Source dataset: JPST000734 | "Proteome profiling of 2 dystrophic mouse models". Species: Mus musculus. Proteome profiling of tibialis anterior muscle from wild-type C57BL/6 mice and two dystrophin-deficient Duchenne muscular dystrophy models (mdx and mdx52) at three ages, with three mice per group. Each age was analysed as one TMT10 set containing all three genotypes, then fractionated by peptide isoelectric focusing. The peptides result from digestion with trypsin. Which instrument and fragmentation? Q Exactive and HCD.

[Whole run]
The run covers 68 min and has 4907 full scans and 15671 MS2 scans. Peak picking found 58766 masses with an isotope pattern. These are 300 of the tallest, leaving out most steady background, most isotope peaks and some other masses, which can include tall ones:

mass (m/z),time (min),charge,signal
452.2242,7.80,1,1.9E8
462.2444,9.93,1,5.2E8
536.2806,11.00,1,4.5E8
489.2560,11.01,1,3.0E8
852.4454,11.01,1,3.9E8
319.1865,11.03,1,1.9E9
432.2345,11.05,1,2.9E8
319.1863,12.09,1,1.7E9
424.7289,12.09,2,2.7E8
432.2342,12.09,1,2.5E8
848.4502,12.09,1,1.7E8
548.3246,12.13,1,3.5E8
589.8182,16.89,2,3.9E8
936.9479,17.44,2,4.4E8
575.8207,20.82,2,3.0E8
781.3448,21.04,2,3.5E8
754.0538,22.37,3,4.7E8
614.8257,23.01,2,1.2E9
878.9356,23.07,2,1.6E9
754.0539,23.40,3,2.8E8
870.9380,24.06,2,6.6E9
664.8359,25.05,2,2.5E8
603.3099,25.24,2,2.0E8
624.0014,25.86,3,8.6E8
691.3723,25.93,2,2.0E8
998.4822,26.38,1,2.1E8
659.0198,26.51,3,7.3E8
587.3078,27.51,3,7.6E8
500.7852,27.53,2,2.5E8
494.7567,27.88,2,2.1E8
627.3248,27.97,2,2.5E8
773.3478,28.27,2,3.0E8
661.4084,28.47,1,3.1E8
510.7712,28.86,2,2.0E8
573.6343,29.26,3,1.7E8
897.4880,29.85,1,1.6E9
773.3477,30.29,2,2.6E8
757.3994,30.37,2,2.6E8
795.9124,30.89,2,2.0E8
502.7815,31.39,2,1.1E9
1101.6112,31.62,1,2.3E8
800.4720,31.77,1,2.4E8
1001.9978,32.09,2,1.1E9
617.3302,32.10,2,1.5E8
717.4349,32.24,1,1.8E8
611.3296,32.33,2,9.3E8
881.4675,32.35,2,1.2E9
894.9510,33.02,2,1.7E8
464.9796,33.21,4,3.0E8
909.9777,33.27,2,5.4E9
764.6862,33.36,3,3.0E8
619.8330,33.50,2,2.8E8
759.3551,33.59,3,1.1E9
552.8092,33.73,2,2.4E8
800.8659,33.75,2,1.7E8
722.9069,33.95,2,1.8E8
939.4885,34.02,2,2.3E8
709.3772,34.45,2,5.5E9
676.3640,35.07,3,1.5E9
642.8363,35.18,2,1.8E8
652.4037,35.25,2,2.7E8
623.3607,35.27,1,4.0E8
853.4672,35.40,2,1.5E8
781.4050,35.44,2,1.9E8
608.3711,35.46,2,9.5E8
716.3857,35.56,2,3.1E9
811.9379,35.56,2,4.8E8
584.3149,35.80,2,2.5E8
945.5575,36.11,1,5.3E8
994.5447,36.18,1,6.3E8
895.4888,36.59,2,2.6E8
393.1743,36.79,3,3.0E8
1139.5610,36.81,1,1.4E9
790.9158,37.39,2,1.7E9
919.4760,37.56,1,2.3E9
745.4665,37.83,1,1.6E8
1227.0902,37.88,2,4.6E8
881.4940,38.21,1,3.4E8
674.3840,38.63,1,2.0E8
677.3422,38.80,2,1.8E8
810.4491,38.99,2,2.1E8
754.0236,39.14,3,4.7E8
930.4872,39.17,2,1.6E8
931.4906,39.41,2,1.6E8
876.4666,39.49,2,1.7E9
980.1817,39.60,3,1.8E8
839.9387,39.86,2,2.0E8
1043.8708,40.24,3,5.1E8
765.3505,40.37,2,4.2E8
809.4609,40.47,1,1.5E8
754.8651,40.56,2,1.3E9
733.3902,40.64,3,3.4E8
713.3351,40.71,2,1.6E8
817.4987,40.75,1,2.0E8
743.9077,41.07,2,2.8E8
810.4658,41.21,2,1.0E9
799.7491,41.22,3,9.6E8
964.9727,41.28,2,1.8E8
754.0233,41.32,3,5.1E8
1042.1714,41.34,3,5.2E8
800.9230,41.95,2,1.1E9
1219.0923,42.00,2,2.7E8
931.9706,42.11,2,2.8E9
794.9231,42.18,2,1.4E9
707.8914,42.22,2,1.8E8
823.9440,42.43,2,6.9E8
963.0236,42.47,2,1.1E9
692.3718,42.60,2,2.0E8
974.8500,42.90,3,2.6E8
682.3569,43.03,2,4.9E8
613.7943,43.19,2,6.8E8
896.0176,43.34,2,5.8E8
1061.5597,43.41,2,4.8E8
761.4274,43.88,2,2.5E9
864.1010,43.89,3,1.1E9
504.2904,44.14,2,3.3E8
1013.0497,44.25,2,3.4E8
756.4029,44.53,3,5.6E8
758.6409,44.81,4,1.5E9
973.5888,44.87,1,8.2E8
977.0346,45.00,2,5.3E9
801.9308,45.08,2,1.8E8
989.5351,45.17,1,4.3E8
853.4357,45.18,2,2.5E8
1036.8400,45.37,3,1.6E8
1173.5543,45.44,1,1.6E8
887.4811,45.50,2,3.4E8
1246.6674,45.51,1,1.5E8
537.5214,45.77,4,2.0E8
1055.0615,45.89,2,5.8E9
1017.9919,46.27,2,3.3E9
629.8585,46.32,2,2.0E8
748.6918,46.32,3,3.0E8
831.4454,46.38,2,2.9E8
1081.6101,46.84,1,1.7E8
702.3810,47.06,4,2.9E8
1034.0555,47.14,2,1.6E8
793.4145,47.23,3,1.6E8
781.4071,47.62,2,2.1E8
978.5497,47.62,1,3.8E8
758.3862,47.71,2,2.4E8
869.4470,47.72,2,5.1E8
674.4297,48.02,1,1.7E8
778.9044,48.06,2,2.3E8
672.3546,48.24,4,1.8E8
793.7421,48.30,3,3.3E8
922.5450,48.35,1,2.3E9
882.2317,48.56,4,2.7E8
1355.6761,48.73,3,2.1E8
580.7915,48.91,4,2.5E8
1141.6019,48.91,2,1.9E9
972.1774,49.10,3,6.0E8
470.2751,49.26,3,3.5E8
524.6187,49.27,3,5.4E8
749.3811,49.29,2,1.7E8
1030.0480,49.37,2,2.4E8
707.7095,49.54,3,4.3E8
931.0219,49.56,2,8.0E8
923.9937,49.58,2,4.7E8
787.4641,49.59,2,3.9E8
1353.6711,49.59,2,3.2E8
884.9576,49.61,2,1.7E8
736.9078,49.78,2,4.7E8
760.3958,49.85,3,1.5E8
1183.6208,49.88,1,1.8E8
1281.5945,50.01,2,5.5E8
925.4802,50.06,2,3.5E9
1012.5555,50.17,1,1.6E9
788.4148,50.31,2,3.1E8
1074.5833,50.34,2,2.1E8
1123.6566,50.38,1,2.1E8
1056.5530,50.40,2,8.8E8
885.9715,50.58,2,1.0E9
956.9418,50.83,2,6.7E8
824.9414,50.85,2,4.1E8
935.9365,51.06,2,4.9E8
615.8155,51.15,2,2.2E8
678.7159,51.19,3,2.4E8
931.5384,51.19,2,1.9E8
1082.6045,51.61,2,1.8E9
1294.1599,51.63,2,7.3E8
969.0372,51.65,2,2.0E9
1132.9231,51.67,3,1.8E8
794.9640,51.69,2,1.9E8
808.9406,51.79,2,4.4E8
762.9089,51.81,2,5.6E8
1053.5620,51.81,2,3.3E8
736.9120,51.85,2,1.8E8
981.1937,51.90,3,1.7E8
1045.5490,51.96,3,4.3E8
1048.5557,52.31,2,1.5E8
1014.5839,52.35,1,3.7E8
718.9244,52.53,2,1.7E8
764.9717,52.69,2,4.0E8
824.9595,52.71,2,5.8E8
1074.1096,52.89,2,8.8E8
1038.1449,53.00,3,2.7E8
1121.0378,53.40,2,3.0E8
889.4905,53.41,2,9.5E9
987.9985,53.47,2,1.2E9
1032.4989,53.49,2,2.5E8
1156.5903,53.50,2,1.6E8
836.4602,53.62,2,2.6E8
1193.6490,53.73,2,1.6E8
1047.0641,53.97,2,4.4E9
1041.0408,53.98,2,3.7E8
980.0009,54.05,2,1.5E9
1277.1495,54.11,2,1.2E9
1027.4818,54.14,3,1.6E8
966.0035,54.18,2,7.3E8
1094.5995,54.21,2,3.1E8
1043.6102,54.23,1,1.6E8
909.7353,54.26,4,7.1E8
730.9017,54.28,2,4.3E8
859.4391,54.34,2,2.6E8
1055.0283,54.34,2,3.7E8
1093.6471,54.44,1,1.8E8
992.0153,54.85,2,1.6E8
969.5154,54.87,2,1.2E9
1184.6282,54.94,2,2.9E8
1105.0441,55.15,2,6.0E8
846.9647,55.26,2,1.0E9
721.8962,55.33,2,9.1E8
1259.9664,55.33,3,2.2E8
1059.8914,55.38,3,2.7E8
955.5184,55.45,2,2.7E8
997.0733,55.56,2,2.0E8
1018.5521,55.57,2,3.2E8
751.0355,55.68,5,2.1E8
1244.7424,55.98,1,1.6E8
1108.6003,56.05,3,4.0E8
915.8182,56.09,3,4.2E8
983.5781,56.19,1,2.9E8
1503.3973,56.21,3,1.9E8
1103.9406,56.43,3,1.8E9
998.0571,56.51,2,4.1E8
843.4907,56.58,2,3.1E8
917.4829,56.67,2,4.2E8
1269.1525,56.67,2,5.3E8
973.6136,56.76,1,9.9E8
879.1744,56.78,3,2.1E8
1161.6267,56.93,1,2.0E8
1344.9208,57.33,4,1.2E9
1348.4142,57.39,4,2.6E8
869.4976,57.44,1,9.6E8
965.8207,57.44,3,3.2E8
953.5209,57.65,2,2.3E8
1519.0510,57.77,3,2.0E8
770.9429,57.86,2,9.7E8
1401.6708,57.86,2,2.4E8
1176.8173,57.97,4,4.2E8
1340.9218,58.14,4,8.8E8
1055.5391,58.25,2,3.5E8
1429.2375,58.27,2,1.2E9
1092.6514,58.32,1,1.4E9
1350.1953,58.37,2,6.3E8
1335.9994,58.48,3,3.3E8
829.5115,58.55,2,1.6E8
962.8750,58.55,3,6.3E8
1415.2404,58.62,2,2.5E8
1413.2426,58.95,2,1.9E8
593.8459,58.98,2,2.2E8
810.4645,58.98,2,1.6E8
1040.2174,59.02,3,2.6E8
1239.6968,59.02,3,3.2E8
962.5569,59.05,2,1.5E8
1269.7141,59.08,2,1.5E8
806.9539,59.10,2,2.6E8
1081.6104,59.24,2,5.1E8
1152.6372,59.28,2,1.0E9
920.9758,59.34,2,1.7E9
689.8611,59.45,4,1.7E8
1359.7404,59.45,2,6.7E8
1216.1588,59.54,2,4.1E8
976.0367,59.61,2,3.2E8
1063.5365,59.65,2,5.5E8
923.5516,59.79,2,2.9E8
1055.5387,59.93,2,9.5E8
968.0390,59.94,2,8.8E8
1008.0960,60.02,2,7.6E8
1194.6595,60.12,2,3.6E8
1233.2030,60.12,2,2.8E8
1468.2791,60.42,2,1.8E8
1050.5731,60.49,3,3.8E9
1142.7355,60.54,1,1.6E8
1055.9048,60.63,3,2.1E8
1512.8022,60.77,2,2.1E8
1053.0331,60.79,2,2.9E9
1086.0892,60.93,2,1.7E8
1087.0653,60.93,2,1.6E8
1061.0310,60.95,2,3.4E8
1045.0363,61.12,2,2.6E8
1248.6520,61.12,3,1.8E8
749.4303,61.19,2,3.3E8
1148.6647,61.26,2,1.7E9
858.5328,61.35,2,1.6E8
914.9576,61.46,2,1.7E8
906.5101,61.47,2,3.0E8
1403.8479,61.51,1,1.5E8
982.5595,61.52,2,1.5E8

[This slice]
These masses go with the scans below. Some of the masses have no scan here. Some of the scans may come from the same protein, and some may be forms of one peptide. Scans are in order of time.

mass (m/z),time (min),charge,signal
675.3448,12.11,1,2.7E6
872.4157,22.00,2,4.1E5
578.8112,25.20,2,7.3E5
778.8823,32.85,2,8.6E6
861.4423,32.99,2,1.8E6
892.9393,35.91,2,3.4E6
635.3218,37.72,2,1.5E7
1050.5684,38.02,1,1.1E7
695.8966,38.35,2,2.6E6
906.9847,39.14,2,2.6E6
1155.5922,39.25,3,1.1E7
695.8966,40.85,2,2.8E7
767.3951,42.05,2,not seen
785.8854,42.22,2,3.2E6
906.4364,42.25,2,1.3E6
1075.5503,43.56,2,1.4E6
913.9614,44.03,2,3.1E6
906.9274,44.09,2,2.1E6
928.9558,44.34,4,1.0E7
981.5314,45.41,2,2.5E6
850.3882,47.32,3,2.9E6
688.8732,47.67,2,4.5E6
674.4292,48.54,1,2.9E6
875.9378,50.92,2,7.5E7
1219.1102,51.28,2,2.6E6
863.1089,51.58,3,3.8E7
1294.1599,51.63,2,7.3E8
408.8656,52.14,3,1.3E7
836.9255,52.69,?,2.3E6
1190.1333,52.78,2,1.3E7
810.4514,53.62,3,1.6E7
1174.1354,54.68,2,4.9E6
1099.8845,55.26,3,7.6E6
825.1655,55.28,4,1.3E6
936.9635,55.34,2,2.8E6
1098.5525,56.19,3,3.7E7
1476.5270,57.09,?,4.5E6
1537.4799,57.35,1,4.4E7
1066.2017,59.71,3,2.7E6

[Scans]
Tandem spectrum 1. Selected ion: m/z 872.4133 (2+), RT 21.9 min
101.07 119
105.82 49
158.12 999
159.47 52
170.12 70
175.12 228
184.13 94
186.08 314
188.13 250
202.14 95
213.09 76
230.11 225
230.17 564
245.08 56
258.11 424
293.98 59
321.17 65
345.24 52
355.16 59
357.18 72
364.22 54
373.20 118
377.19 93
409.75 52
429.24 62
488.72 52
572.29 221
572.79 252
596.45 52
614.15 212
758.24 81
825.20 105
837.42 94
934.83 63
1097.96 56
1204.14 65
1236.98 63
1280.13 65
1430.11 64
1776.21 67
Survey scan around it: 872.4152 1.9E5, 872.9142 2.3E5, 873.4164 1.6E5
What it could be: not identified

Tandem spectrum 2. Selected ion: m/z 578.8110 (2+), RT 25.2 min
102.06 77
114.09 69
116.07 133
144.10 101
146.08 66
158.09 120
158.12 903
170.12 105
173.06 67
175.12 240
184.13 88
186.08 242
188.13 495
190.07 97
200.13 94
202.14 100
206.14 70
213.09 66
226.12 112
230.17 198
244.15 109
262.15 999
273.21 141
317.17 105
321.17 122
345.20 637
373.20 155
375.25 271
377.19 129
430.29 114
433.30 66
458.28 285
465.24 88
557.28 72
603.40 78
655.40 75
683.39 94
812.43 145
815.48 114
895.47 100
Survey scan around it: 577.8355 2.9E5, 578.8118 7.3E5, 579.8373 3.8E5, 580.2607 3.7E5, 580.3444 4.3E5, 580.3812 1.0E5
What it could be:
  [TMT6plex]-DLPQPDSR (0.99)
Source protein: YLP motif-containing protein 1 (Ylpm1, D3YWX2)
Explained peaks: 158.09 (y1-17), 175.12 (y1), 230.17 (whole tag), 262.15 (y2), 345.20 (b1), 430.29 (a2), 458.28 (b2), 655.40 (a4), 683.39 (b4), 812.43 (y7), 895.47 (b6)

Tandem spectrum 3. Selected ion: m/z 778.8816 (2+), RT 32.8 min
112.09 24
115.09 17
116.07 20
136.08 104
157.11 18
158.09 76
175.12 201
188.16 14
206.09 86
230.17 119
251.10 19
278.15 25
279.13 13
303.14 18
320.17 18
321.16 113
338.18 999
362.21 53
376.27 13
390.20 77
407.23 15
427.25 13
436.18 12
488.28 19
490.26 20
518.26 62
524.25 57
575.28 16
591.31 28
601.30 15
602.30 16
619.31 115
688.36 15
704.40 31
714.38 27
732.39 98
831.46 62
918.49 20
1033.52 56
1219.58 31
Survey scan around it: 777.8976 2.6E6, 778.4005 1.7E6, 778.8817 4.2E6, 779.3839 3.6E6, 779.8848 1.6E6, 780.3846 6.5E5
What it could be:
  [TMT6plex]-C[Carbamidomethyl]QTLVSDADYR (0.99)
Source protein: Nebulin (Neb, A0A571BF58)
Explained peaks: 112.09 (Imm-R-17), 136.08 (Imm-Y), 157.11 (y1-18), 158.09 (y1-17), 175.12 (y1), 230.17 (whole tag), 320.17 (y2-18), 321.16 (y2-17), 338.18 (y2), 362.21 (a1), 390.20 (b1), 436.18 (y3-17), 490.26 (a2), 518.26 (b2), 524.25 (y4), 575.28 (y10-18^2), 591.31 (a3), 601.30 (b3-18), 619.31 (b3), 704.40 (a4), 714.38 (b4-18), 732.39 (b4), 831.46 (b5), 918.49 (b6), 1033.52 (b7), 1219.58 (b9)

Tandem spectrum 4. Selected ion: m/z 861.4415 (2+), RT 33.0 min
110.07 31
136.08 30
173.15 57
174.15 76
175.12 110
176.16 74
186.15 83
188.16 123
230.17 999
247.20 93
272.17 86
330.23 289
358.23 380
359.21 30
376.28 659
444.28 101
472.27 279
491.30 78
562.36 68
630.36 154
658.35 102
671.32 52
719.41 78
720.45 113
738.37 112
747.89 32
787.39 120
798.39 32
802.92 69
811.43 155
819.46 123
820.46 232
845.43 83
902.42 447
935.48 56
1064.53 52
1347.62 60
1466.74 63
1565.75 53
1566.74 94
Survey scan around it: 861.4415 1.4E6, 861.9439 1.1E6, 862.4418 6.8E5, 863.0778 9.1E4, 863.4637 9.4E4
What it could be:
  [TMT6plex]-QNWEDTK[Succinyl]DK[TMT6plex] (0.90)
Source protein: Nebulin (Neb, A0A571BF58)
Explained peaks: 230.17 (whole tag), 330.23 (a1), 358.23 (b1), 376.28 (y1), 444.28 (a2), 472.27 (b2), 491.30 (y2), 630.36 (a3), 658.35 (b3), 719.41 (y3), 787.39 (b4), 820.46 (y4), 902.42 (b5), 935.48 (y5), 1064.53 (y6), 1347.62 (y8-17)

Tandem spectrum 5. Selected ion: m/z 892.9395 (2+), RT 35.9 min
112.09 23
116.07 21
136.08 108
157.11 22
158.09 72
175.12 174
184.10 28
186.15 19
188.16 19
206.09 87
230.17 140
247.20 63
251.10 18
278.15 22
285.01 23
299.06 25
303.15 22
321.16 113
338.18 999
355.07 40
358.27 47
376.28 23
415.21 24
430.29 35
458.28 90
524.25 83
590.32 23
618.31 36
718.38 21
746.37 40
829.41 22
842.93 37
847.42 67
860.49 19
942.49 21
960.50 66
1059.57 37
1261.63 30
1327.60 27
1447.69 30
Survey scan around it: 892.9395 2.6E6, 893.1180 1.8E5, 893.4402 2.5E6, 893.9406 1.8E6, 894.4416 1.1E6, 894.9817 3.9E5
Compared with scan 3, the neutral mass is about 228.12 Da heavier. The peaks in common include that scan's y1, y2 and y4. Moved by the same mass: that scan's b1 to 618.31 (b2 here), b2 to 746.37 (b3 here), b3 to 847.42 (b4 here), b4 to 960.50 (b5 here), b5 to 1059.57 (b6 here).
What it could be:
  [TMT6plex]-K[Succinyl]C[Carbamidomethyl]QTLVSDADYR (0.90)
Source protein: Nebulin (Neb, A0A571BF58)
Explained peaks: 112.09 (Imm-R-17), 136.08 (Imm-Y), 157.11 (y1-18), 158.09 (y1-17), 175.12 (y1), 230.17 (whole tag), 321.16 (y2-17), 338.18 (y2), 430.29 (a1), 458.28 (b1), 524.25 (y4), 590.32 (a2), 618.31 (b2), 718.38 (a3), 746.37 (b3), 829.41 (b4-18), 847.42 (b4), 942.49 (b5-18), 960.50 (b5), 1059.57 (b6), 1261.63 (b8), 1327.60 (y11), 1447.69 (b10)

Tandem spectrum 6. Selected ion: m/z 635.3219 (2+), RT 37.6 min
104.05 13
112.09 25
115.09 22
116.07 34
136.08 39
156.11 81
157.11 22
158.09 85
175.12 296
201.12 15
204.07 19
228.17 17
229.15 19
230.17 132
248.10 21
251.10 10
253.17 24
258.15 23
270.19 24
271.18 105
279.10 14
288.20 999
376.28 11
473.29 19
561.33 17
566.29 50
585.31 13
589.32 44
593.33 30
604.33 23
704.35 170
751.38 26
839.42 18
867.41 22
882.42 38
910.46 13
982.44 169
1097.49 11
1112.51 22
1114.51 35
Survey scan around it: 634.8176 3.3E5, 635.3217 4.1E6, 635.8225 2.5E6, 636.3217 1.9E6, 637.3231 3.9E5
What it could be:
  [TMT6plex]-MK[Succinyl]DYDLR (0.90)
Source protein: Nebulin (Neb, A0A571BF58)
Explained peaks: 104.05 (Imm-M), 112.09 (Imm-R-17), 136.08 (Imm-Y), 157.11 (y1-18), 158.09 (y1-17), 175.12 (y1), 230.17 (whole tag), 251.10 (int(DY-28)), 270.19 (y2-18), 271.18 (y2-17), 279.10 (int(DY)), 288.20 (y2), 561.33 (a2), 566.29 (y4), 589.32 (b2), 704.35 (b3), 839.42 (a4), 867.41 (b4), 982.44 (b5)

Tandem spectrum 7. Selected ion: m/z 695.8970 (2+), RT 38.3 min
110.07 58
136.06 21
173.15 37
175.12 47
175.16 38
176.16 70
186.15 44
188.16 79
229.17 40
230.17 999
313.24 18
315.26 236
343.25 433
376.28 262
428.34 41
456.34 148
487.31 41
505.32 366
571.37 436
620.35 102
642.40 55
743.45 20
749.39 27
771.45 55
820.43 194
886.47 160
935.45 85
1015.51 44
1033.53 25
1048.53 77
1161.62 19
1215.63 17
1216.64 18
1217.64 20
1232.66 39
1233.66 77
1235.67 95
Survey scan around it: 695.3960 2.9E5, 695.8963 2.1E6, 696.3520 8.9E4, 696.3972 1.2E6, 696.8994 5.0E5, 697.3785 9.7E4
What it could be:
  [TMT6plex]-LIDAEDEK[TMT6plex] (0.99)
Source protein: Rab GTPase-activating protein 1 (Rabgap1, A2AWA9)
Explained peaks: 230.17 (whole tag), 315.26 (a1), 343.25 (b1), 376.28 (y1), 428.34 (a2), 456.34 (b2), 487.31 (y2-18), 505.32 (y2), 571.37 (b3), 620.35 (y3), 642.40 (b4), 743.45 (a5), 749.39 (y4), 771.45 (b5), 820.43 (y5), 886.47 (b6), 935.45 (y6), 1015.51 (b7), 1048.53 (y7)

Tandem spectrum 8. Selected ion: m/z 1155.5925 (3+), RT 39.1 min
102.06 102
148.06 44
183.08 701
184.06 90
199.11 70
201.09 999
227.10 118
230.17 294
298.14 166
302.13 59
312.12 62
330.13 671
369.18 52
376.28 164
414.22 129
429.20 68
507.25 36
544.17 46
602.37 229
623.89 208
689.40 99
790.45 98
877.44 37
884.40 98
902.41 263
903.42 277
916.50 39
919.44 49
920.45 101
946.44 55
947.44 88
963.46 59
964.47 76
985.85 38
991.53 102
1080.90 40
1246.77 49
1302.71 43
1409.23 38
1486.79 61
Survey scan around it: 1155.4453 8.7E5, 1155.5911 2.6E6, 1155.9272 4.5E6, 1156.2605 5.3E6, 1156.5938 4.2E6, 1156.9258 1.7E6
What it could be:
  [Acetyl]-SAEVPEAASAEEQK[TMT6plex]EM[Oxidation]EDK[TMT6plex]VTSPEK[TMT6plex] (0.90)
Source protein: cAMP-regulated phosphoprotein 19 (Arpp19, P56212)
Explained peaks: 102.06 (a1), 183.08 (b2-18), 199.11 (int(PE-28)), 201.09 (b2), 227.10 (int(PE)), 230.17 (whole tag), 298.14 (int(PEA)), 302.13 (a3), 312.12 (b3-18), 330.13 (b3), 369.18 (int(PEAA)), 376.28 (y1), 429.20 (b4), 602.37 (y3), 623.89 (y7^2), 689.40 (y4), 790.45 (y5), 884.40 (b9), 1246.77 (y7)

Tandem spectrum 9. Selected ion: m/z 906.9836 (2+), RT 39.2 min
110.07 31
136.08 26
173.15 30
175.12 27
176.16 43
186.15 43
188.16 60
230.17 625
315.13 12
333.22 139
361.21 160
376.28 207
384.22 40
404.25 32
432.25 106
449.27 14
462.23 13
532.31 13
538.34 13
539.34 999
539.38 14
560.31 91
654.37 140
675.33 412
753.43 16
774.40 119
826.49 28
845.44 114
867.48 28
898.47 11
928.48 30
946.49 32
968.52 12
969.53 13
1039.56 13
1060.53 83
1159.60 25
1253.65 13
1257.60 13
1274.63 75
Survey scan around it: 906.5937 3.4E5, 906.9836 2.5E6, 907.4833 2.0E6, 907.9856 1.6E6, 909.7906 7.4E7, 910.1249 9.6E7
What it could be:
  [TMT6plex]-MAQDVATNVN[Deamidated]YK[TMT6plex] (0.99)
Source protein: Nebulin (Neb, A0A571BF58)
Explained peaks: 136.08 (Imm-Y), 230.17 (whole tag), 315.13 (int(AQD)), 333.22 (a1), 361.21 (b1), 376.28 (y1), 404.25 (a2), 432.25 (b2), 532.31 (a3), 539.34 (y2), 560.31 (b3), 654.37 (y3), 675.33 (b4), 753.43 (y4), 774.40 (b5), 845.44 (b6), 867.48 (y5), 898.47 (prec-17^2), 928.48 (b7-18), 946.49 (b7), 968.52 (y6), 969.53 (y6 iso1), 1039.56 (y7), 1060.53 (b8), 1159.60 (b9), 1253.65 (y9), 1257.60 (b10-17), 1274.63 (b10)

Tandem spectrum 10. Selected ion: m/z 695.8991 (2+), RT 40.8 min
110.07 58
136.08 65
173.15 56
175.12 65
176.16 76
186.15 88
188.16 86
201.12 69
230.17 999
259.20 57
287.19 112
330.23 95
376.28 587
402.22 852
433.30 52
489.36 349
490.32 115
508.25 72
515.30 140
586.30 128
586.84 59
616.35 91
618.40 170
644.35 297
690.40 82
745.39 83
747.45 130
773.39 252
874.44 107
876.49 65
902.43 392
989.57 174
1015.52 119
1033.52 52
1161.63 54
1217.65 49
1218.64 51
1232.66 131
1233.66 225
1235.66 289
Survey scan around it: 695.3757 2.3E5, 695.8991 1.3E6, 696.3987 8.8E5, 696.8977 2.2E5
What it could be:
  [TMT6plex]-GDLEEELK[TMT6plex] (0.99)
Source protein: Tropomyosin beta chain (Tpm2, P58774) (or a close relative)
Explained peaks: 230.17 (whole tag), 259.20 (a1), 287.19 (b1), 376.28 (y1), 402.22 (b2), 489.36 (y2), 515.30 (b3), 616.35 (a4), 618.40 (y3), 644.35 (b4), 745.39 (a5), 747.45 (y4), 773.39 (b5), 874.44 (a6), 876.49 (y5), 902.43 (b6), 989.57 (y6), 1015.52 (b7)

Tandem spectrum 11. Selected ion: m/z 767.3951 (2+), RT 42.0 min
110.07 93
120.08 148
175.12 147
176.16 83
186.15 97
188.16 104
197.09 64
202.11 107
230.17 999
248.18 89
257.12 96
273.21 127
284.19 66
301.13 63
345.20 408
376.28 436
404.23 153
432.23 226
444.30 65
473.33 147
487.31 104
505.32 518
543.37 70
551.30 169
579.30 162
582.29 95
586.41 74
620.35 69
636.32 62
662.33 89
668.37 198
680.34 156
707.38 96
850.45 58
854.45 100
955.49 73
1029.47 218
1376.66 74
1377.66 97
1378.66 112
What it could be:
  [TMT6plex]-DSFTFSDEK[TMT6plex] (0.99)
Source protein: Regulator of cell cycle RGCC (Rgcc, Q9DBX1)
Explained peaks: 120.08 (Imm-F), 230.17 (whole tag), 345.20 (b1), 376.28 (y1), 404.23 (a2), 432.23 (b2), 487.31 (y2-18), 505.32 (y2), 551.30 (a3), 579.30 (b3), 620.35 (y3), 662.33 (b4-18), 680.34 (b4), 707.38 (y4), 854.45 (y5), 955.49 (y6), 1029.47 (b7)

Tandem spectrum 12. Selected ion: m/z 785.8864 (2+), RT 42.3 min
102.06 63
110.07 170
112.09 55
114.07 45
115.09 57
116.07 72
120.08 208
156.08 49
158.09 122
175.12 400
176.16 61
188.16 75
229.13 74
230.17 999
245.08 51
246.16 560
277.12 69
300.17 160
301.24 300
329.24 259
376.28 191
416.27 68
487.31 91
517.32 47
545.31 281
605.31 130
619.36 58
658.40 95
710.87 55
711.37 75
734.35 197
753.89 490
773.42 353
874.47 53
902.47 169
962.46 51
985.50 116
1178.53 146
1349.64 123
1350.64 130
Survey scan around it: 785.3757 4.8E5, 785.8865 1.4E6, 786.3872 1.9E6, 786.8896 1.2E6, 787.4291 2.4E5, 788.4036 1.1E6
What it could be:
  [TMT6plex]-VSEIDEM[Oxidation]FEAR (0.99)
Source protein: Cholesterol transporter ABCA5 (Abca5, Q8K448)
Explained peaks: 102.06 (Imm-E), 112.09 (Imm-R-17), 120.08 (Imm-F), 158.09 (y1-17), 175.12 (y1), 229.13 (y2-17), 230.17 (whole tag), 245.08 (int(DE)), 246.16 (y2), 277.12 (int(FE)), 301.24 (a1), 329.24 (b1), 416.27 (b2), 517.32 (a3), 545.31 (b3), 605.31 (y5-64), 658.40 (b4), 734.35 (y6-64), 753.89 (prec-64^2), 773.42 (b5), 874.47 (a6), 902.47 (b6), 962.46 (y8-64), 985.50 (b7-64), 1178.53 (y10-64)

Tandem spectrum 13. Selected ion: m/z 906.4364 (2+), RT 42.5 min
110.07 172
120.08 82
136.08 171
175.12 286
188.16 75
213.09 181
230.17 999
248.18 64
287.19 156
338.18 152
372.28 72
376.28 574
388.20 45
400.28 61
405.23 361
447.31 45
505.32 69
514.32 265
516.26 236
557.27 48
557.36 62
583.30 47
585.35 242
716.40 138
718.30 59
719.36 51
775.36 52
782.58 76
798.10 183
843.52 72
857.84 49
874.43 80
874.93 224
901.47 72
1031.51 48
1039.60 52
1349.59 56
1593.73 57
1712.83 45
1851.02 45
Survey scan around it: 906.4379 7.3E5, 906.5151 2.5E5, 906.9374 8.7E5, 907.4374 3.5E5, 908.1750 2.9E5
What it could be:
  [TMT6plex]-GLNAMANETPDFM[Oxidation]R (0.99)
Source protein: Nebulin (Neb, A0A571BF58)
Explained peaks: 120.08 (Imm-F), 175.12 (y1), 230.17 (whole tag), 287.19 (b1), 372.28 (a2), 400.28 (b2), 405.23 (y3-64), 514.32 (b3), 557.36 (a4), 585.35 (b4), 716.40 (b5), 874.43 (prec-64^2), 901.47 (b7)

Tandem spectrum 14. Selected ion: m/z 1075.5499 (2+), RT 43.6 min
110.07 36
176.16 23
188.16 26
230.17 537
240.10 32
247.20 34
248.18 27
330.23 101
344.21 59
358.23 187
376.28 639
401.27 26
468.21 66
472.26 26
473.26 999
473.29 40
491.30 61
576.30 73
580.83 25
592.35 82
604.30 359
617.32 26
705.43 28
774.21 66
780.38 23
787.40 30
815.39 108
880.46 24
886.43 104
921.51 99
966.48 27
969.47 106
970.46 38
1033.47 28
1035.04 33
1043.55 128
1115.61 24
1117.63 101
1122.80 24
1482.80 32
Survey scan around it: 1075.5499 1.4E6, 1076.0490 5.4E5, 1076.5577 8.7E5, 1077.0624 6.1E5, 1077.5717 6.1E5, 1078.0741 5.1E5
What it could be:
  [TMT6plex]-QDMPNAM[Oxidation]PVSELTDK[TMT6plex] (0.99)
Source protein: ADP-ribosylation factor 5 (Arf5, P84084)
Explained peaks: 230.17 (whole tag), 330.23 (a1), 358.23 (b1), 376.28 (y1), 473.26 (b2), 473.29 (y2-18), 491.30 (y2), 576.30 (a3), 592.35 (y3), 604.30 (b3), 705.43 (y4), 787.40 (a5), 815.39 (b5), 886.43 (b6), 921.51 (y6), 969.47 (b7-64), 1033.47 (b7), 1043.55 (prec-64^2), 1117.63 (y8), 1482.80 (y12-64)

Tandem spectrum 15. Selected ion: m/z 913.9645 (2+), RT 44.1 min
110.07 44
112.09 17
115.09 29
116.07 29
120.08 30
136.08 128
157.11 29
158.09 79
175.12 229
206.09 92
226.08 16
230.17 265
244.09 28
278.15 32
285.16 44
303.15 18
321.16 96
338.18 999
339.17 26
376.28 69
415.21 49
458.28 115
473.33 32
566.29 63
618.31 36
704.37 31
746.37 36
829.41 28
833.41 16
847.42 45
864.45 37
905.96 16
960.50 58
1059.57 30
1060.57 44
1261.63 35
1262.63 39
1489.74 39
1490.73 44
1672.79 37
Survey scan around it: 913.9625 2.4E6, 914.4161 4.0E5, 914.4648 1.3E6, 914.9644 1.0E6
What it could be:
  [TMT6plex]-K[Succinyl]C[Carbamidomethyl]QTLVSDIDYR (0.90)
Source protein: Nebulin (Neb, A0A571BF58)
Explained peaks: 112.09 (Imm-R-17), 136.08 (Imm-Y), 157.11 (y1-18), 158.09 (y1-17), 175.12 (y1), 230.17 (whole tag), 321.16 (y2-17), 338.18 (y2), 458.28 (b1), 566.29 (y4), 618.31 (b2), 746.37 (b3), 829.41 (b4-18), 847.42 (b4), 960.50 (b5), 1059.57 (b6), 1261.63 (b8), 1262.63 (b8 iso1), 1489.74 (b10), 1490.73 (b10 iso1)

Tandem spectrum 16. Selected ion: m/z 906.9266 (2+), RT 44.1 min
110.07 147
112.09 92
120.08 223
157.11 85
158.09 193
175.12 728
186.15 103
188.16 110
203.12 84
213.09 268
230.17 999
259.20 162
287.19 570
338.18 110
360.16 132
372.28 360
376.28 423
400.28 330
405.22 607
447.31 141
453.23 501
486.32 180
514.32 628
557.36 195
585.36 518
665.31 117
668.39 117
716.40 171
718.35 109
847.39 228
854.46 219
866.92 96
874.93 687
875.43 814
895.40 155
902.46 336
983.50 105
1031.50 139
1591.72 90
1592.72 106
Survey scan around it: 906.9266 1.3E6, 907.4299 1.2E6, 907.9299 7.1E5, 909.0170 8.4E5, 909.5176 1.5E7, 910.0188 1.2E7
Against scan 13, the neutral mass is about 0.98 Da heavier. Shared peaks include that scan's b1, b2, b3, b4, b5 and y1. Shifted by that mass: scan 13's b7 to 902.46.
What it could be:
  [TMT6plex]-GLNAMAN[Deamidated]ETP[Oxidation]DFMR (0.85)
  [TMT6plex]-GLNAM[Oxidation]AN[Deamidated]ETPDFMR (0.10)
Source protein: Nebulin (Neb, A0A571BF58)
Explained peaks for the leading candidate: 112.09 (Imm-R-17), 120.08 (Imm-F), 157.11 (y1-18), 158.09 (y1-17), 175.12 (y1), 230.17 (whole tag), 259.20 (a1), 287.19 (b1), 372.28 (a2), 400.28 (b2), 453.23 (y3), 486.32 (a3), 514.32 (b3), 557.36 (a4), 585.36 (b4), 716.40 (b5), 902.46 (b7), 1031.50 (b8)

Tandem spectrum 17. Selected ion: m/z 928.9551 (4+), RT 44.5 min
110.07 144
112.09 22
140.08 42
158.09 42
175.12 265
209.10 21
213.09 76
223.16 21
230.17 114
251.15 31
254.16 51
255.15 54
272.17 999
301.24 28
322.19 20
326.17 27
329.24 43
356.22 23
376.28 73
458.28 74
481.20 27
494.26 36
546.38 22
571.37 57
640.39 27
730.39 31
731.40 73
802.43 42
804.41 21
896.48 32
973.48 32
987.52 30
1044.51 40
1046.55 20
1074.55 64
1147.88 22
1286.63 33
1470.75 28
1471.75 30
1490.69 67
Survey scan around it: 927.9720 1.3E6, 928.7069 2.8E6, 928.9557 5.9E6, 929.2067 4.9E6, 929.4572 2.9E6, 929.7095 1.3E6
What it could be:
  [TMT6plex]-VELC[Carbamidomethyl]AQGSPDLAHLDDGPYEAGGEK[TMT6plex]EQDPR isolated at M+1 (0.85)
Source protein: Integrin alpha-7 (Itga7, Q61738)
Explained peaks: 110.07 (Imm-H), 112.09 (Imm-R-17), 158.09 (y1-17), 175.12 (y1), 209.10 (int(AH)), 213.09 (int(PD)), 223.16 (int(HL-28)), 230.17 (whole tag), 251.15 (int(HL)), 254.16 (y2-18), 255.15 (y2-17), 272.17 (y2), 301.24 (a1), 322.19 (int(LAH)), 326.17 (int(PDL)), 329.24 (b1), 458.28 (b2), 481.20 (int(HLDD)), 571.37 (b3), 730.39 (int(K[TMT6plex]EQD)), 731.40 (b4), 802.43 (b5), 804.41 (b13^2), 987.52 (b7), 1046.55 (a8), 1074.55 (b8), 1286.63 (b10), 1470.75 (b12), 1471.75 (b12 iso1)

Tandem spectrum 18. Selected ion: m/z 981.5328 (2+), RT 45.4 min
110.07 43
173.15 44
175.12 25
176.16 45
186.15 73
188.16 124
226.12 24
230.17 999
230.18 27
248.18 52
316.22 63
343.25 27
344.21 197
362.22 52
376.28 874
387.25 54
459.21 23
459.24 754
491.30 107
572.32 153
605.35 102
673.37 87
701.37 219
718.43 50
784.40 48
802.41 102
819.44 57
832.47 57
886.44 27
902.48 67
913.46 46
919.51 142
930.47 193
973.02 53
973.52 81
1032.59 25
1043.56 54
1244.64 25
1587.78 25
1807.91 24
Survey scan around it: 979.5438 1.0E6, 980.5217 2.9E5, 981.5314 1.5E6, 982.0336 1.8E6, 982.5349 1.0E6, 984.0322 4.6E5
What it could be:
  [TMT6plex]-NDLETQISNLNDK[TMT6plex] (0.99)
Source protein: Uveal autoantigen with coiled-coil domains and ankyrin repeats (Uaca, Q8CGB3)
Explained peaks: 230.17 (whole tag), 316.22 (a1), 344.21 (b1), 376.28 (y1), 459.21 (int(DLET)), 459.24 (b2), 491.30 (y2), 572.32 (b3), 605.35 (y3), 673.37 (a4), 701.37 (b4), 718.43 (y4), 784.40 (b5-18), 802.41 (b5), 832.47 (y5), 902.48 (y6-17), 919.51 (y6), 930.47 (b6), 973.02 (prec-17^2), 973.52 (prec-17^2 iso1), 1032.59 (y7), 1043.56 (b7), 1244.64 (b9)

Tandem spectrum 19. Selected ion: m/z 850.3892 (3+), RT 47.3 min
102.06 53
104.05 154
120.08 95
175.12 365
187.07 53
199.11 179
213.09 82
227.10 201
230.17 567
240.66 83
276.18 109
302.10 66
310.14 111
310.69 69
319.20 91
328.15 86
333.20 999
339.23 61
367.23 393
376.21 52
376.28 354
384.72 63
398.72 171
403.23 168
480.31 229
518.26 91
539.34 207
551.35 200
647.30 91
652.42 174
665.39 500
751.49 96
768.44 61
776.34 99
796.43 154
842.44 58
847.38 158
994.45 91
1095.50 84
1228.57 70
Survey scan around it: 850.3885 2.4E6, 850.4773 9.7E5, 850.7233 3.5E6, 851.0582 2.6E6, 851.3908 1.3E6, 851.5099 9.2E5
What it could be:
  [TMT6plex]-HLANMMGEDPETFAEEDIDR (0.99)
Source protein: Small ribosomal subunit protein uS9m (Mrps9, Q9D7N3)
Explained peaks: 102.06 (Imm-E), 104.05 (Imm-M), 120.08 (Imm-F), 175.12 (y1), 187.07 (int(GE)), 199.11 (int(PE-28)), 213.09 (int(DP)), 227.10 (int(PE)), 230.17 (whole tag), 240.66 (b2^2), 276.18 (b3^2), 302.10 (int(GED)), 310.14 (int(PET-18)), 328.15 (int(PET)), 333.20 (b4^2), 339.23 (a1), 367.23 (b1), 398.72 (b5^2), 403.23 (y3), 480.31 (b2), 518.26 (y4), 551.35 (b3), 647.30 (y5), 665.39 (b4), 768.44 (a5), 776.34 (y6), 796.43 (b5), 847.38 (y7), 994.45 (y8), 1095.50 (y9), 1228.57 (b9)

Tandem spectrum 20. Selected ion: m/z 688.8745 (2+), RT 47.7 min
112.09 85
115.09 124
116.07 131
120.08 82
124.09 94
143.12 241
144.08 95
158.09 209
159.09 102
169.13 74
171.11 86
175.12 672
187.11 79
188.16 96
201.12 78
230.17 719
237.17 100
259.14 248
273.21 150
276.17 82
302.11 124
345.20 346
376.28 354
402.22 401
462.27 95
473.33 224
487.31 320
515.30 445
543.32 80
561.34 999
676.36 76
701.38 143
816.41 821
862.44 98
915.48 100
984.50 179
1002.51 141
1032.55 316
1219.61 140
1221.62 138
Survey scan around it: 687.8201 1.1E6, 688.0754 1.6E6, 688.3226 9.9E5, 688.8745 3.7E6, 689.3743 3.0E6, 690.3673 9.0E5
What it could be:
  [TMT6plex]-DGIWDVSVTR (0.99)
Source protein: WD repeat-containing protein 37 (Wdr37, Q8CBE3)
Explained peaks: 112.09 (Imm-R-17), 143.12 (int(GI-28)), 158.09 (y1-17), 159.09 (Imm-W), 171.11 (int(GI)), 175.12 (y1), 187.11 (int(VS)), 201.12 (int(VT)), 230.17 (whole tag), 259.14 (y2-17), 276.17 (y2), 302.11 (int(WD)), 345.20 (b1), 402.22 (b2), 462.27 (y4), 487.31 (a3), 515.30 (b3), 543.32 (y5-18), 561.34 (y5), 676.36 (y6), 701.38 (b4), 816.41 (b5), 862.44 (y7), 915.48 (b6), 984.50 (b7-18), 1002.51 (b7), 1032.55 (y9)

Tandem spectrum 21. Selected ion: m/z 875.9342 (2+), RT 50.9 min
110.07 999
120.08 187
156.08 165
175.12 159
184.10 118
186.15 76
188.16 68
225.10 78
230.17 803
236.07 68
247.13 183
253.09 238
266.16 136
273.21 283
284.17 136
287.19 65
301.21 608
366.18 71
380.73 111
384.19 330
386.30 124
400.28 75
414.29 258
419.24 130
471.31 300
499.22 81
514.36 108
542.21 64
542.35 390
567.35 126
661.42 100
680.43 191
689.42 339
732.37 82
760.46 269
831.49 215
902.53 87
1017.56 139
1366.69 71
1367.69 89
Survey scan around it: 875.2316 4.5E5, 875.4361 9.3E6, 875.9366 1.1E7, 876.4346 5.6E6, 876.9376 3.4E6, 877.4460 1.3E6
What it could be:
  [TMT6plex]-GLTE[Methyl]MEDTPDMLR (0.15)
  [TMT6plex]-GLTEME[Methyl]DTPDMLR (0.15)
Source protein: Nebulin (Neb, A0A571BF58), if the peptide is right
Explained peaks for the leading candidate: 175.12 (y1), 230.17 (whole tag), 287.19 (b1), 400.28 (b2), 419.24 (y3), 732.37 (y6)

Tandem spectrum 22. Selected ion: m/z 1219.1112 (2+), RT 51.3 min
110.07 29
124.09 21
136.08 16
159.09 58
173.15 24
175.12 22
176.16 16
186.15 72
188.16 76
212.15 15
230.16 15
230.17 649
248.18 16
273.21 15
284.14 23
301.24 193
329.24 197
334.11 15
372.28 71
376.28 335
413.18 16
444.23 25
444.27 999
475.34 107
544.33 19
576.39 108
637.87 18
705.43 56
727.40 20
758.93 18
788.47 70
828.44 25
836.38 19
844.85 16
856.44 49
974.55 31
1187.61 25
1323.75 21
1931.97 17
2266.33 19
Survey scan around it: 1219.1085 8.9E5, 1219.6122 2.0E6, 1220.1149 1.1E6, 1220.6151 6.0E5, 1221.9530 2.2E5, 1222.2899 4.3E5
What it could be:
  [TMT6plex]-VDPWESEQAQWM[Oxidation]ETVK[TMT6plex] (0.98)
Source protein: Nicotinamide/nicotinic acid mononucleotide adenylyltransferase 3 (Nmnat3, Q99JR6)
Explained peaks: 159.09 (Imm-W), 230.17 (whole tag), 284.14 (int(PW)), 301.24 (a1), 329.24 (b1), 376.28 (y1), 413.18 (int(PWE)), 444.27 (b2), 475.34 (y2), 576.39 (y3), 705.43 (y4), 727.40 (b4), 788.47 (y5-64), 828.44 (a5), 856.44 (b5), 974.55 (y6-64)

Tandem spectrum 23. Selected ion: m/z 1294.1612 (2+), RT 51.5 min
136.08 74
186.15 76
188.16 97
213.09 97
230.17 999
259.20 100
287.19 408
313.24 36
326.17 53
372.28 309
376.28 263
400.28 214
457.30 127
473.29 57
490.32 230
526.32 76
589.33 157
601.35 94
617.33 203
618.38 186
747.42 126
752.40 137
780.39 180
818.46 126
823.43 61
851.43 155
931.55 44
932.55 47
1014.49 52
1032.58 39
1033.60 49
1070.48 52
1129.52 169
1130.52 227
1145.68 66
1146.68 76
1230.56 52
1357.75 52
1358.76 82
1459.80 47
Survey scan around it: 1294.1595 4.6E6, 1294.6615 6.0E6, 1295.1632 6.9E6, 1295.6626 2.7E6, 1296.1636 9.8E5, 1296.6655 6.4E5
What it could be:
  [TMT6plex]-GIGC[Carbamidomethyl]YAYDTPDLTLAEQNK[TMT6plex] (0.99)
Source protein: Nebulin (Neb, A0A571BF58)
Explained peaks: 136.08 (Imm-Y), 213.09 (int(PD)), 230.17 (whole tag), 259.20 (a1), 287.19 (b1), 326.17 (int(PDL)), 372.28 (a2), 376.28 (y1), 400.28 (b2), 457.30 (b3), 473.29 (y2-17), 490.32 (y2), 589.33 (a4), 601.35 (y3-17), 617.33 (b4), 618.38 (y3), 747.42 (y4), 752.40 (a5), 780.39 (b5), 818.46 (y5), 823.43 (a6), 851.43 (b6), 931.55 (y6), 932.55 (y6 iso1), 1014.49 (b7), 1032.58 (y7), 1033.60 (y7 iso1), 1129.52 (b8), 1130.52 (b8 iso1), 1145.68 (y8), 1146.68 (y8 iso1), 1230.56 (b9), 1357.75 (y10), 1358.76 (y10 iso1)

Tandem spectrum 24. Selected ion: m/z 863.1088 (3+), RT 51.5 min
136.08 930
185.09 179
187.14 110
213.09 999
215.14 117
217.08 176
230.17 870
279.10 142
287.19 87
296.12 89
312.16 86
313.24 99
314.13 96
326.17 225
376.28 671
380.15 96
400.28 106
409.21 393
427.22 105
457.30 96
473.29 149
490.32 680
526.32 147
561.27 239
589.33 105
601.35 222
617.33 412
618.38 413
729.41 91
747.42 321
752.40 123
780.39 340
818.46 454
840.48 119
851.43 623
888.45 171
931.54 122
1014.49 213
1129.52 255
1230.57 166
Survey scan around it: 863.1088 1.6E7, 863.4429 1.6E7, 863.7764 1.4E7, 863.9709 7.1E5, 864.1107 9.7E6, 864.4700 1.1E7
The same neutral mass as scan 23, in a different charge state and at about the same time. Shared peaks include that scan's b8, b9, y1, y2, y3, y4, y5 and y6.
What it could be:
  [TMT6plex]-GIGC[Carbamidomethyl]YAYDTPDLTLAEQNK[TMT6plex] (0.99)
Source protein: Nebulin (Neb, A0A571BF58)
Explained peaks: 136.08 (Imm-Y), 185.09 (int(PD-28)), 187.14 (int(LT-28)), 213.09 (int(PD)), 215.14 (int(LT)), 217.08 (int(DT)), 230.17 (whole tag), 279.10 (int(YD)), 287.19 (b1), 296.12 (int(DTP-18)), 314.13 (int(DTP)), 326.17 (int(PDL)), 376.28 (y1), 380.15 (int(YDT)), 400.28 (b2), 427.22 (int(TPDL)), 457.30 (b3), 473.29 (y2-17), 490.32 (y2), 589.33 (a4), 601.35 (y3-17), 617.33 (b4), 618.38 (y3), 729.41 (y4-18), 747.42 (y4), 752.40 (a5), 780.39 (b5), 818.46 (y5), 851.43 (b6), 931.54 (y6), 1014.49 (b7), 1129.52 (b8), 1230.57 (b9)

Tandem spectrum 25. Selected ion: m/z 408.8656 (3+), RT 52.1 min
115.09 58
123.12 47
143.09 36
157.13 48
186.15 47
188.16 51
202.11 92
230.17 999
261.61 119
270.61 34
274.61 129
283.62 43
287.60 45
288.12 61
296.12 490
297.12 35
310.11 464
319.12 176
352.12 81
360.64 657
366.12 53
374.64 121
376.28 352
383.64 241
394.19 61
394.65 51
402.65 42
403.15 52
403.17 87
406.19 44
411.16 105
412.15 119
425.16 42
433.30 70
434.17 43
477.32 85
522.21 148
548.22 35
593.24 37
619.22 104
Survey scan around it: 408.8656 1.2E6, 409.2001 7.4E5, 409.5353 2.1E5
What it could be:
  [Acetyl]-M[Oxidation]PNM[Oxidation]AETK[TMT6plex] (0.90)
Source protein: Migration and invasion-inhibitory protein (Miip, A2A7Y5)
Explained peaks: 230.17 (whole tag), 376.28 (y1), 477.32 (y2), 619.22 (b5)

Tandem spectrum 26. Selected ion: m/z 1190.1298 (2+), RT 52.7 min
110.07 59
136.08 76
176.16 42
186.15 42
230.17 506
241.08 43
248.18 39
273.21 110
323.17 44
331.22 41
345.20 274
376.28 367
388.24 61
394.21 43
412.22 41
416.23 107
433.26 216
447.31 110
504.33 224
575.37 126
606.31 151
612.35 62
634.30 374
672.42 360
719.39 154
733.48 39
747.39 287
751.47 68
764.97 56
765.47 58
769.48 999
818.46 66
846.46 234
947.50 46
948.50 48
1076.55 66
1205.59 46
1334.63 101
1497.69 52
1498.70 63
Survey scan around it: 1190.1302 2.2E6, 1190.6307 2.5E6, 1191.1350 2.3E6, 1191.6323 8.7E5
What it could be:
  [TMT6plex]-DAW[Dioxidation]LVTEEEYIPPAGAK[TMT6plex] (0.90)
Source protein: Proteasome adapter and scaffold protein ECM29 (Ecpas, Q6PDI5)
Explained peaks: 136.08 (Imm-Y), 230.17 (whole tag), 323.17 (int(PPAG)), 345.20 (b1), 376.28 (y1), 388.24 (a2), 394.21 (int(PPAGA)), 416.23 (b2), 447.31 (y2), 504.33 (y3), 575.37 (y4), 606.31 (a3), 634.30 (b3), 672.42 (y5), 719.39 (a4), 747.39 (b4), 769.48 (y6), 818.46 (a5), 846.46 (b5), 947.50 (b6), 948.50 (b6 iso1), 1076.55 (b7), 1205.59 (b8), 1334.63 (b9), 1497.69 (b10), 1498.70 (b10 iso1)

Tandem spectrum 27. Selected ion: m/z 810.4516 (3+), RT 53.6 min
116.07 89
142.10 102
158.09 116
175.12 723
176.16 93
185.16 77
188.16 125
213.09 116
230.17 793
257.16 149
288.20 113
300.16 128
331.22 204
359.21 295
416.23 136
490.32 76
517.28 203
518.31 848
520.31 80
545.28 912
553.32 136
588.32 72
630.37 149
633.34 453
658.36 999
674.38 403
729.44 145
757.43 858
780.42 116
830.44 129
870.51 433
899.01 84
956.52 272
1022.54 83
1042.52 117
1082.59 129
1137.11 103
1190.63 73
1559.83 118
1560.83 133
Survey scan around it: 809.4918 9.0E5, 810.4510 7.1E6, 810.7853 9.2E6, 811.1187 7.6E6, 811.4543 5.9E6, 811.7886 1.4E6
What it could be:
  [TMT6plex]-EGELVLPDLEK[TMT6plex]DDMIVR (0.99)
Source protein: LIM domain only 7 (Lmo7, A0AAQ4VMW3)
Explained peaks: 158.09 (y1-17), 175.12 (y1), 213.09 (int(PD)), 230.17 (whole tag), 257.16 (y2-17), 300.16 (int(GEL)), 331.22 (a1), 359.21 (b1), 416.23 (b2), 517.28 (a3), 518.31 (y4), 545.28 (b3), 553.32 (y7^2), 588.32 (int(K[TMT6plex]DD)), 630.37 (a4), 633.34 (y5), 658.36 (b4), 674.38 (y9^2), 729.44 (a5), 757.43 (b5), 780.42 (y11^2), 870.51 (b6), 899.01 (b12^2), 956.52 (b13^2), 1082.59 (b8), 1559.83 (y11), 1560.83 (y11 iso1)

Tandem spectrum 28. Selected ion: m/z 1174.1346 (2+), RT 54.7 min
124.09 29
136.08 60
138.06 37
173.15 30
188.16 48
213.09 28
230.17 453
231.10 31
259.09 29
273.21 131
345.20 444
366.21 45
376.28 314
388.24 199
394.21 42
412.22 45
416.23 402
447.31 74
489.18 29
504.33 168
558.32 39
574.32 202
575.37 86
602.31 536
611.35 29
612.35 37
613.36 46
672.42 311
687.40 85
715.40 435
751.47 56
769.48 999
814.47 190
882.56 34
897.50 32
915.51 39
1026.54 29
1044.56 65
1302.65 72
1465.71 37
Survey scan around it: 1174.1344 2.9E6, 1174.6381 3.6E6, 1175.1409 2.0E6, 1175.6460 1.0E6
Against scan 26, the neutral mass is about 31.99 Da lighter. Shared peaks include scan 26's b1, b2, y1, y2, y3, y4, y5 and y6. Moved by the same mass: that scan's b3 to 602.31, b4 to 715.40, b5 to 814.47, b6 to 915.51, b7 to 1044.56.
What it could be:
  [TMT6plex]-DAWLVTEEEYIPPAGAK[TMT6plex] (0.99)
Source protein: Proteasome adapter and scaffold protein ECM29 (Ecpas, Q6PDI5)
Explained peaks: 136.08 (Imm-Y), 213.09 (int(TE-18)), 230.17 (whole tag), 231.10 (int(TE)), 259.09 (int(EE)), 345.20 (b1), 376.28 (y1), 388.24 (a2), 394.21 (int(PPAGA)), 416.23 (b2), 447.31 (y2), 489.18 (int(TEEE)), 504.33 (y3), 574.32 (a3), 575.37 (y4), 602.31 (b3), 672.42 (y5), 687.40 (a4), 715.40 (b4), 769.48 (y6), 814.47 (b5), 882.56 (y7), 897.50 (b6-18), 915.51 (b6), 1026.54 (b7-18), 1044.56 (b7), 1302.65 (b9), 1465.71 (b10)

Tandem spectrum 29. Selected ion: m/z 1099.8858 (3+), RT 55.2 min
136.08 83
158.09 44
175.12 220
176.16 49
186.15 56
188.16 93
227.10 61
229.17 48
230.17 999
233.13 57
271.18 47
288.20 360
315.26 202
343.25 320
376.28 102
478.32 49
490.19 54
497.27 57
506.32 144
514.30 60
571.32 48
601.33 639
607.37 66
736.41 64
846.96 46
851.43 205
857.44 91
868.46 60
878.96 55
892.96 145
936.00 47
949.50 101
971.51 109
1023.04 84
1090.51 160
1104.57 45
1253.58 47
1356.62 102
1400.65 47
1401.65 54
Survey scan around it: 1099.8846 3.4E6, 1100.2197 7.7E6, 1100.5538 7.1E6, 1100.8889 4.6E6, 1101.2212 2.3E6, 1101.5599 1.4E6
What it could be:
  [TMT6plex]-LYTEDW[Trp->Kynurenin]EADK[TMT6plex]ALFYPYNDSPELR (0.85)
Source protein: Nebulin (Neb, A0A571BF58)
Explained peaks: 136.08 (Imm-Y), 158.09 (y1-17), 175.12 (y1), 227.10 (int(PE)), 230.17 (whole tag), 271.18 (y2-17), 288.20 (y2), 315.26 (a1), 343.25 (b1), 478.32 (a2), 490.19 (int(PYND)), 497.27 (y4-17), 506.32 (b2), 514.30 (y4), 601.33 (y5), 607.37 (b3), 736.41 (b4), 851.43 (b5), 857.44 (b10^2), 892.96 (b11^2), 949.50 (b12^2), 971.51 (y14^2), 1023.04 (b13^2), 1090.51 (y9), 1104.57 (b14^2), 1253.58 (y10), 1356.62 (b9), 1400.65 (y11), 1401.65 (y11 iso1)

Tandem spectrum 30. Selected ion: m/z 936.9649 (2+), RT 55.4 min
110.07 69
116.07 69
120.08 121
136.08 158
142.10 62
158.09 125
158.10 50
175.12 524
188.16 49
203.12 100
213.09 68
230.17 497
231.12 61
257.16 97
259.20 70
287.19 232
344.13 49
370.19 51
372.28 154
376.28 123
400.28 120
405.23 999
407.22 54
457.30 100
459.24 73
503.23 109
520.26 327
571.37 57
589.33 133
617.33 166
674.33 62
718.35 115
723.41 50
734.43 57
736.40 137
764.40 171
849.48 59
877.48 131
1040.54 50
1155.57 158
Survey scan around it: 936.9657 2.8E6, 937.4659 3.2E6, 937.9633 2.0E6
What it could be:
  [TMT6plex]-GLGC[Carbamidomethyl]FLYDTPDMVR (0.99)
Source protein: Nebulin (Neb, A0A571BF58)
Explained peaks: 120.08 (Imm-F), 136.08 (Imm-Y), 158.09 (y1-17), 175.12 (y1), 203.12 (int(MV-28)), 213.09 (int(PD)), 230.17 (whole tag), 231.12 (int(MV)), 257.16 (y2-17), 259.20 (a1), 287.19 (b1), 344.13 (int(PDM)), 372.28 (a2), 400.28 (b2), 405.23 (y3), 457.30 (b3), 503.23 (y4-17), 520.26 (y4), 589.33 (a4), 617.33 (b4), 718.35 (y6), 736.40 (a5), 764.40 (b5), 849.48 (a6), 877.48 (b6), 1040.54 (b7), 1155.57 (b8)

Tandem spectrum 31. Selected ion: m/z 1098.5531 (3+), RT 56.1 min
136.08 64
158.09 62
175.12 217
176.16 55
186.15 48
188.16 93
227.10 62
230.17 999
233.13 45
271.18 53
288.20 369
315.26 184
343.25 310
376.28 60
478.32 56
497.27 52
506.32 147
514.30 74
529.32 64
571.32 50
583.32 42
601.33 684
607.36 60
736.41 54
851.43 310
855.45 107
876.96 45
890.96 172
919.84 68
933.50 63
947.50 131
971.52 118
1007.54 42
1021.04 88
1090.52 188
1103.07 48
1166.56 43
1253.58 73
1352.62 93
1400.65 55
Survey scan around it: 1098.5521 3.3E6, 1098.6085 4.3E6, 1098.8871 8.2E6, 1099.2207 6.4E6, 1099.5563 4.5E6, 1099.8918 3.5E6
Compared with scan 29, this peptide measures about 4.00 Da lighter. Recurring here: scan 29's y1, y2, y4, y5, y9, y10, y11 and y14^2. Shifted by that mass, divided by the ion's charge: scan 29's b9 to 1352.62, b10^2 to 855.45, b11^2 to 890.96, b12^2 to 947.50, b13^2 to 1021.04.
What it could be:
  [TMT6plex]-LYTEDWEADK[TMT6plex]ALFYPYNDSPELR (0.99)
Source protein: Nebulin (Neb, A0A571BF58)
Explained peaks: 136.08 (Imm-Y), 158.09 (y1-17), 175.12 (y1), 227.10 (int(PE)), 230.17 (whole tag), 271.18 (y2-17), 288.20 (y2), 315.26 (a1), 343.25 (b1), 478.32 (a2), 497.27 (y4-17), 506.32 (b2), 514.30 (y4), 583.32 (y5-18), 601.33 (y5), 607.36 (b3), 736.41 (b4), 851.43 (b5), 855.45 (b10^2), 890.96 (b11^2), 947.50 (b12^2), 971.52 (y14^2), 1021.04 (b13^2), 1090.52 (y9), 1166.56 (b7), 1253.58 (y10), 1352.62 (b9), 1400.65 (y11)

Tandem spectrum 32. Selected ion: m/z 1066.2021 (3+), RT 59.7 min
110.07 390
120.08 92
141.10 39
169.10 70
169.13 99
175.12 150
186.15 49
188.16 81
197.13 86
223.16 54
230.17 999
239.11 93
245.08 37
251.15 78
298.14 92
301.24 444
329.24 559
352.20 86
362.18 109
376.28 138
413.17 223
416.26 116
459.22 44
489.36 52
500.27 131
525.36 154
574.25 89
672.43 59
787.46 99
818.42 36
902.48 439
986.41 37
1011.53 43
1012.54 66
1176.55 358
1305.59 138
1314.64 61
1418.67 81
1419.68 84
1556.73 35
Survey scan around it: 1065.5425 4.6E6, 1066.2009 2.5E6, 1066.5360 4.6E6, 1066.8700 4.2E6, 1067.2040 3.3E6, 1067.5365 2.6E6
What it could be:
  [TMT6plex]-VPVFDDPAEDLLTHLEPTC[Carbamidomethyl]AAMEAAVR (0.90)
Source protein: Dual specificity phosphatase 28 (Dusp28, Q8BTR5)
Explained peaks: 110.07 (Imm-H), 120.08 (Imm-F), 141.10 (int(PA-28)), 169.10 (int(PA)), 169.13 (int(PV-28)), 175.12 (y1), 197.13 (int(PV)), 223.16 (int(HL-28)), 230.17 (whole tag), 239.11 (int(TH)), 245.08 (int(ED)), 251.15 (int(HL)), 298.14 (int(PAE)), 301.24 (a1), 329.24 (b1), 352.20 (int(LTH)), 413.17 (int(DPAE)), 416.26 (y4), 459.22 (int(PVFD)), 525.36 (b3), 574.25 (int(PVFDD)), 672.43 (b4), 787.46 (b5), 818.42 (y8), 902.48 (b6), 1176.55 (y11), 1305.59 (y12), 1314.64 (b10), 1418.67 (y13), 1419.68 (y13 iso1)

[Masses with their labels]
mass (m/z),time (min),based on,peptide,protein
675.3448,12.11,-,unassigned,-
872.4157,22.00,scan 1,unassigned,-
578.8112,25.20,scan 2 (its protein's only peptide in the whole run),[TMT6plex]-DLPQPDSR,Ylpm1 (rests on one peptide)
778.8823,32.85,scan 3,[TMT6plex]-C[Carbamidomethyl]QTLVSDADYR,Neb
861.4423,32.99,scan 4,[TMT6plex]-QNWEDTK[Succinyl]DK[TMT6plex],Neb
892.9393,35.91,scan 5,[TMT6plex]-K[Succinyl]C[Carbamidomethyl]QTLVSDADYR,Neb
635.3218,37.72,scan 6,[TMT6plex]-MK[Succinyl]DYDLR,Neb
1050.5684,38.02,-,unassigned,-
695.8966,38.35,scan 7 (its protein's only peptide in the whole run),[TMT6plex]-LIDAEDEK[TMT6plex],Rabgap1 (rests on one peptide)
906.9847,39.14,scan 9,[TMT6plex]-MAQDVATNVN[Deamidated]YK[TMT6plex],Neb
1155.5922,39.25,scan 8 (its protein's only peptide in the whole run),[Acetyl]-SAEVPEAASAEEQK[TMT6plex]EM[Oxidation]EDK[TMT6plex]VTSPEK[TMT6plex],Arpp19 (rests on one peptide)
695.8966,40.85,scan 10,[TMT6plex]-GDLEEELK[TMT6plex],Tpm2 (or a close relative)
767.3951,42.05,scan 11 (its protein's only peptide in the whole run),[TMT6plex]-DSFTFSDEK[TMT6plex],Rgcc (rests on one peptide)
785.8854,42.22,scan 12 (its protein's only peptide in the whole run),[TMT6plex]-VSEIDEM[Oxidation]FEAR,Abca5 (rests on one peptide)
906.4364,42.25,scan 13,[TMT6plex]-GLNAMANETPDFM[Oxidation]R,Neb
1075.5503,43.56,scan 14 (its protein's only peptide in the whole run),[TMT6plex]-QDMPNAM[Oxidation]PVSELTDK[TMT6plex],Arf5 (rests on one peptide)
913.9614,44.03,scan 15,[TMT6plex]-K[Succinyl]C[Carbamidomethyl]QTLVSDIDYR,Neb
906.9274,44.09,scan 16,[TMT6plex]-GLNAMAN[Deamidated]ETP[Oxidation]DFMR (site uncertain),Neb
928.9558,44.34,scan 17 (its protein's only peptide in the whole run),[TMT6plex]-VELC[Carbamidomethyl]AQGSPDLAHLDDGPYEAGGEK[TMT6plex]EQDPR isolated at M+1,Itga7 (rests on one peptide)
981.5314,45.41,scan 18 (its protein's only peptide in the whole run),[TMT6plex]-NDLETQISNLNDK[TMT6plex],Uaca (rests on one peptide)
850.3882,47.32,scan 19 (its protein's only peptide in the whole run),[TMT6plex]-HLANMMGEDPETFAEEDIDR,Mrps9 (rests on one peptide)
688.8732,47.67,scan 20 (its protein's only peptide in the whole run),[TMT6plex]-DGIWDVSVTR,Wdr37 (rests on one peptide)
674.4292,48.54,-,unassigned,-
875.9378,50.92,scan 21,[TMT6plex]-GLTE[Methyl]MEDTPDMLR (only a guess),"Neb, if the peptide is right"
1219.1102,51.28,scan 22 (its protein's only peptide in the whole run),[TMT6plex]-VDPWESEQAQWM[Oxidation]ETVK[TMT6plex],Nmnat3 (rests on one peptide)
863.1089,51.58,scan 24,[TMT6plex]-GIGC[Carbamidomethyl]YAYDTPDLTLAEQNK[TMT6plex],Neb
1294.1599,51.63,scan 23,[TMT6plex]-GIGC[Carbamidomethyl]YAYDTPDLTLAEQNK[TMT6plex],Neb
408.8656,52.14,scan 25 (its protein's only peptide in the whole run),[Acetyl]-M[Oxidation]PNM[Oxidation]AETK[TMT6plex],Miip (rests on one peptide)
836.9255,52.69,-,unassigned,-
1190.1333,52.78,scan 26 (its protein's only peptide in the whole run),[TMT6plex]-DAW[Dioxidation]LVTEEEYIPPAGAK[TMT6plex],Ecpas (rests on one peptide)
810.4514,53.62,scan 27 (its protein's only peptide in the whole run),[TMT6plex]-EGELVLPDLEK[TMT6plex]DDMIVR,Lmo7 (rests on one peptide)
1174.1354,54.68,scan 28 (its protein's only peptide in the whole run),[TMT6plex]-DAWLVTEEEYIPPAGAK[TMT6plex],Ecpas (rests on one peptide)
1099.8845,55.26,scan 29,[TMT6plex]-LYTEDW[Trp->Kynurenin]EADK[TMT6plex]ALFYPYNDSPELR,Neb
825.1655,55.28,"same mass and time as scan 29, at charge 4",[TMT6plex]-LYTEDW[Trp->Kynurenin]EADK[TMT6plex]ALFYPYNDSPELR,Neb
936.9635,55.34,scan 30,[TMT6plex]-GLGC[Carbamidomethyl]FLYDTPDMVR,Neb
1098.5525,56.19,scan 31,[TMT6plex]-LYTEDWEADK[TMT6plex]ALFYPYNDSPELR,Neb
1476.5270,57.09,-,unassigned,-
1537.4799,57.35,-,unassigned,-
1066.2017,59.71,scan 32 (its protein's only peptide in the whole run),[TMT6plex]-VPVFDDPAEDLLTHLEPTC[Carbamidomethyl]AAMEAAVR,Dusp28 (rests on one peptide)

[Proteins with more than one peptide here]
- Scans 3, 4, 5, 6, 9, 13, 15, 16, 23, 24, 29, 30 and 31: 10 peptides of Nebulin (Neb, A0A571BF58). These scans cover residues 169-177, 201-223, 1390-1401, 2609-2620, 3977-3983, 4795-4806, 5824-5837, 6069-6087 and 6782-6795 of its 7523 residues. Scan 21 may belong here too.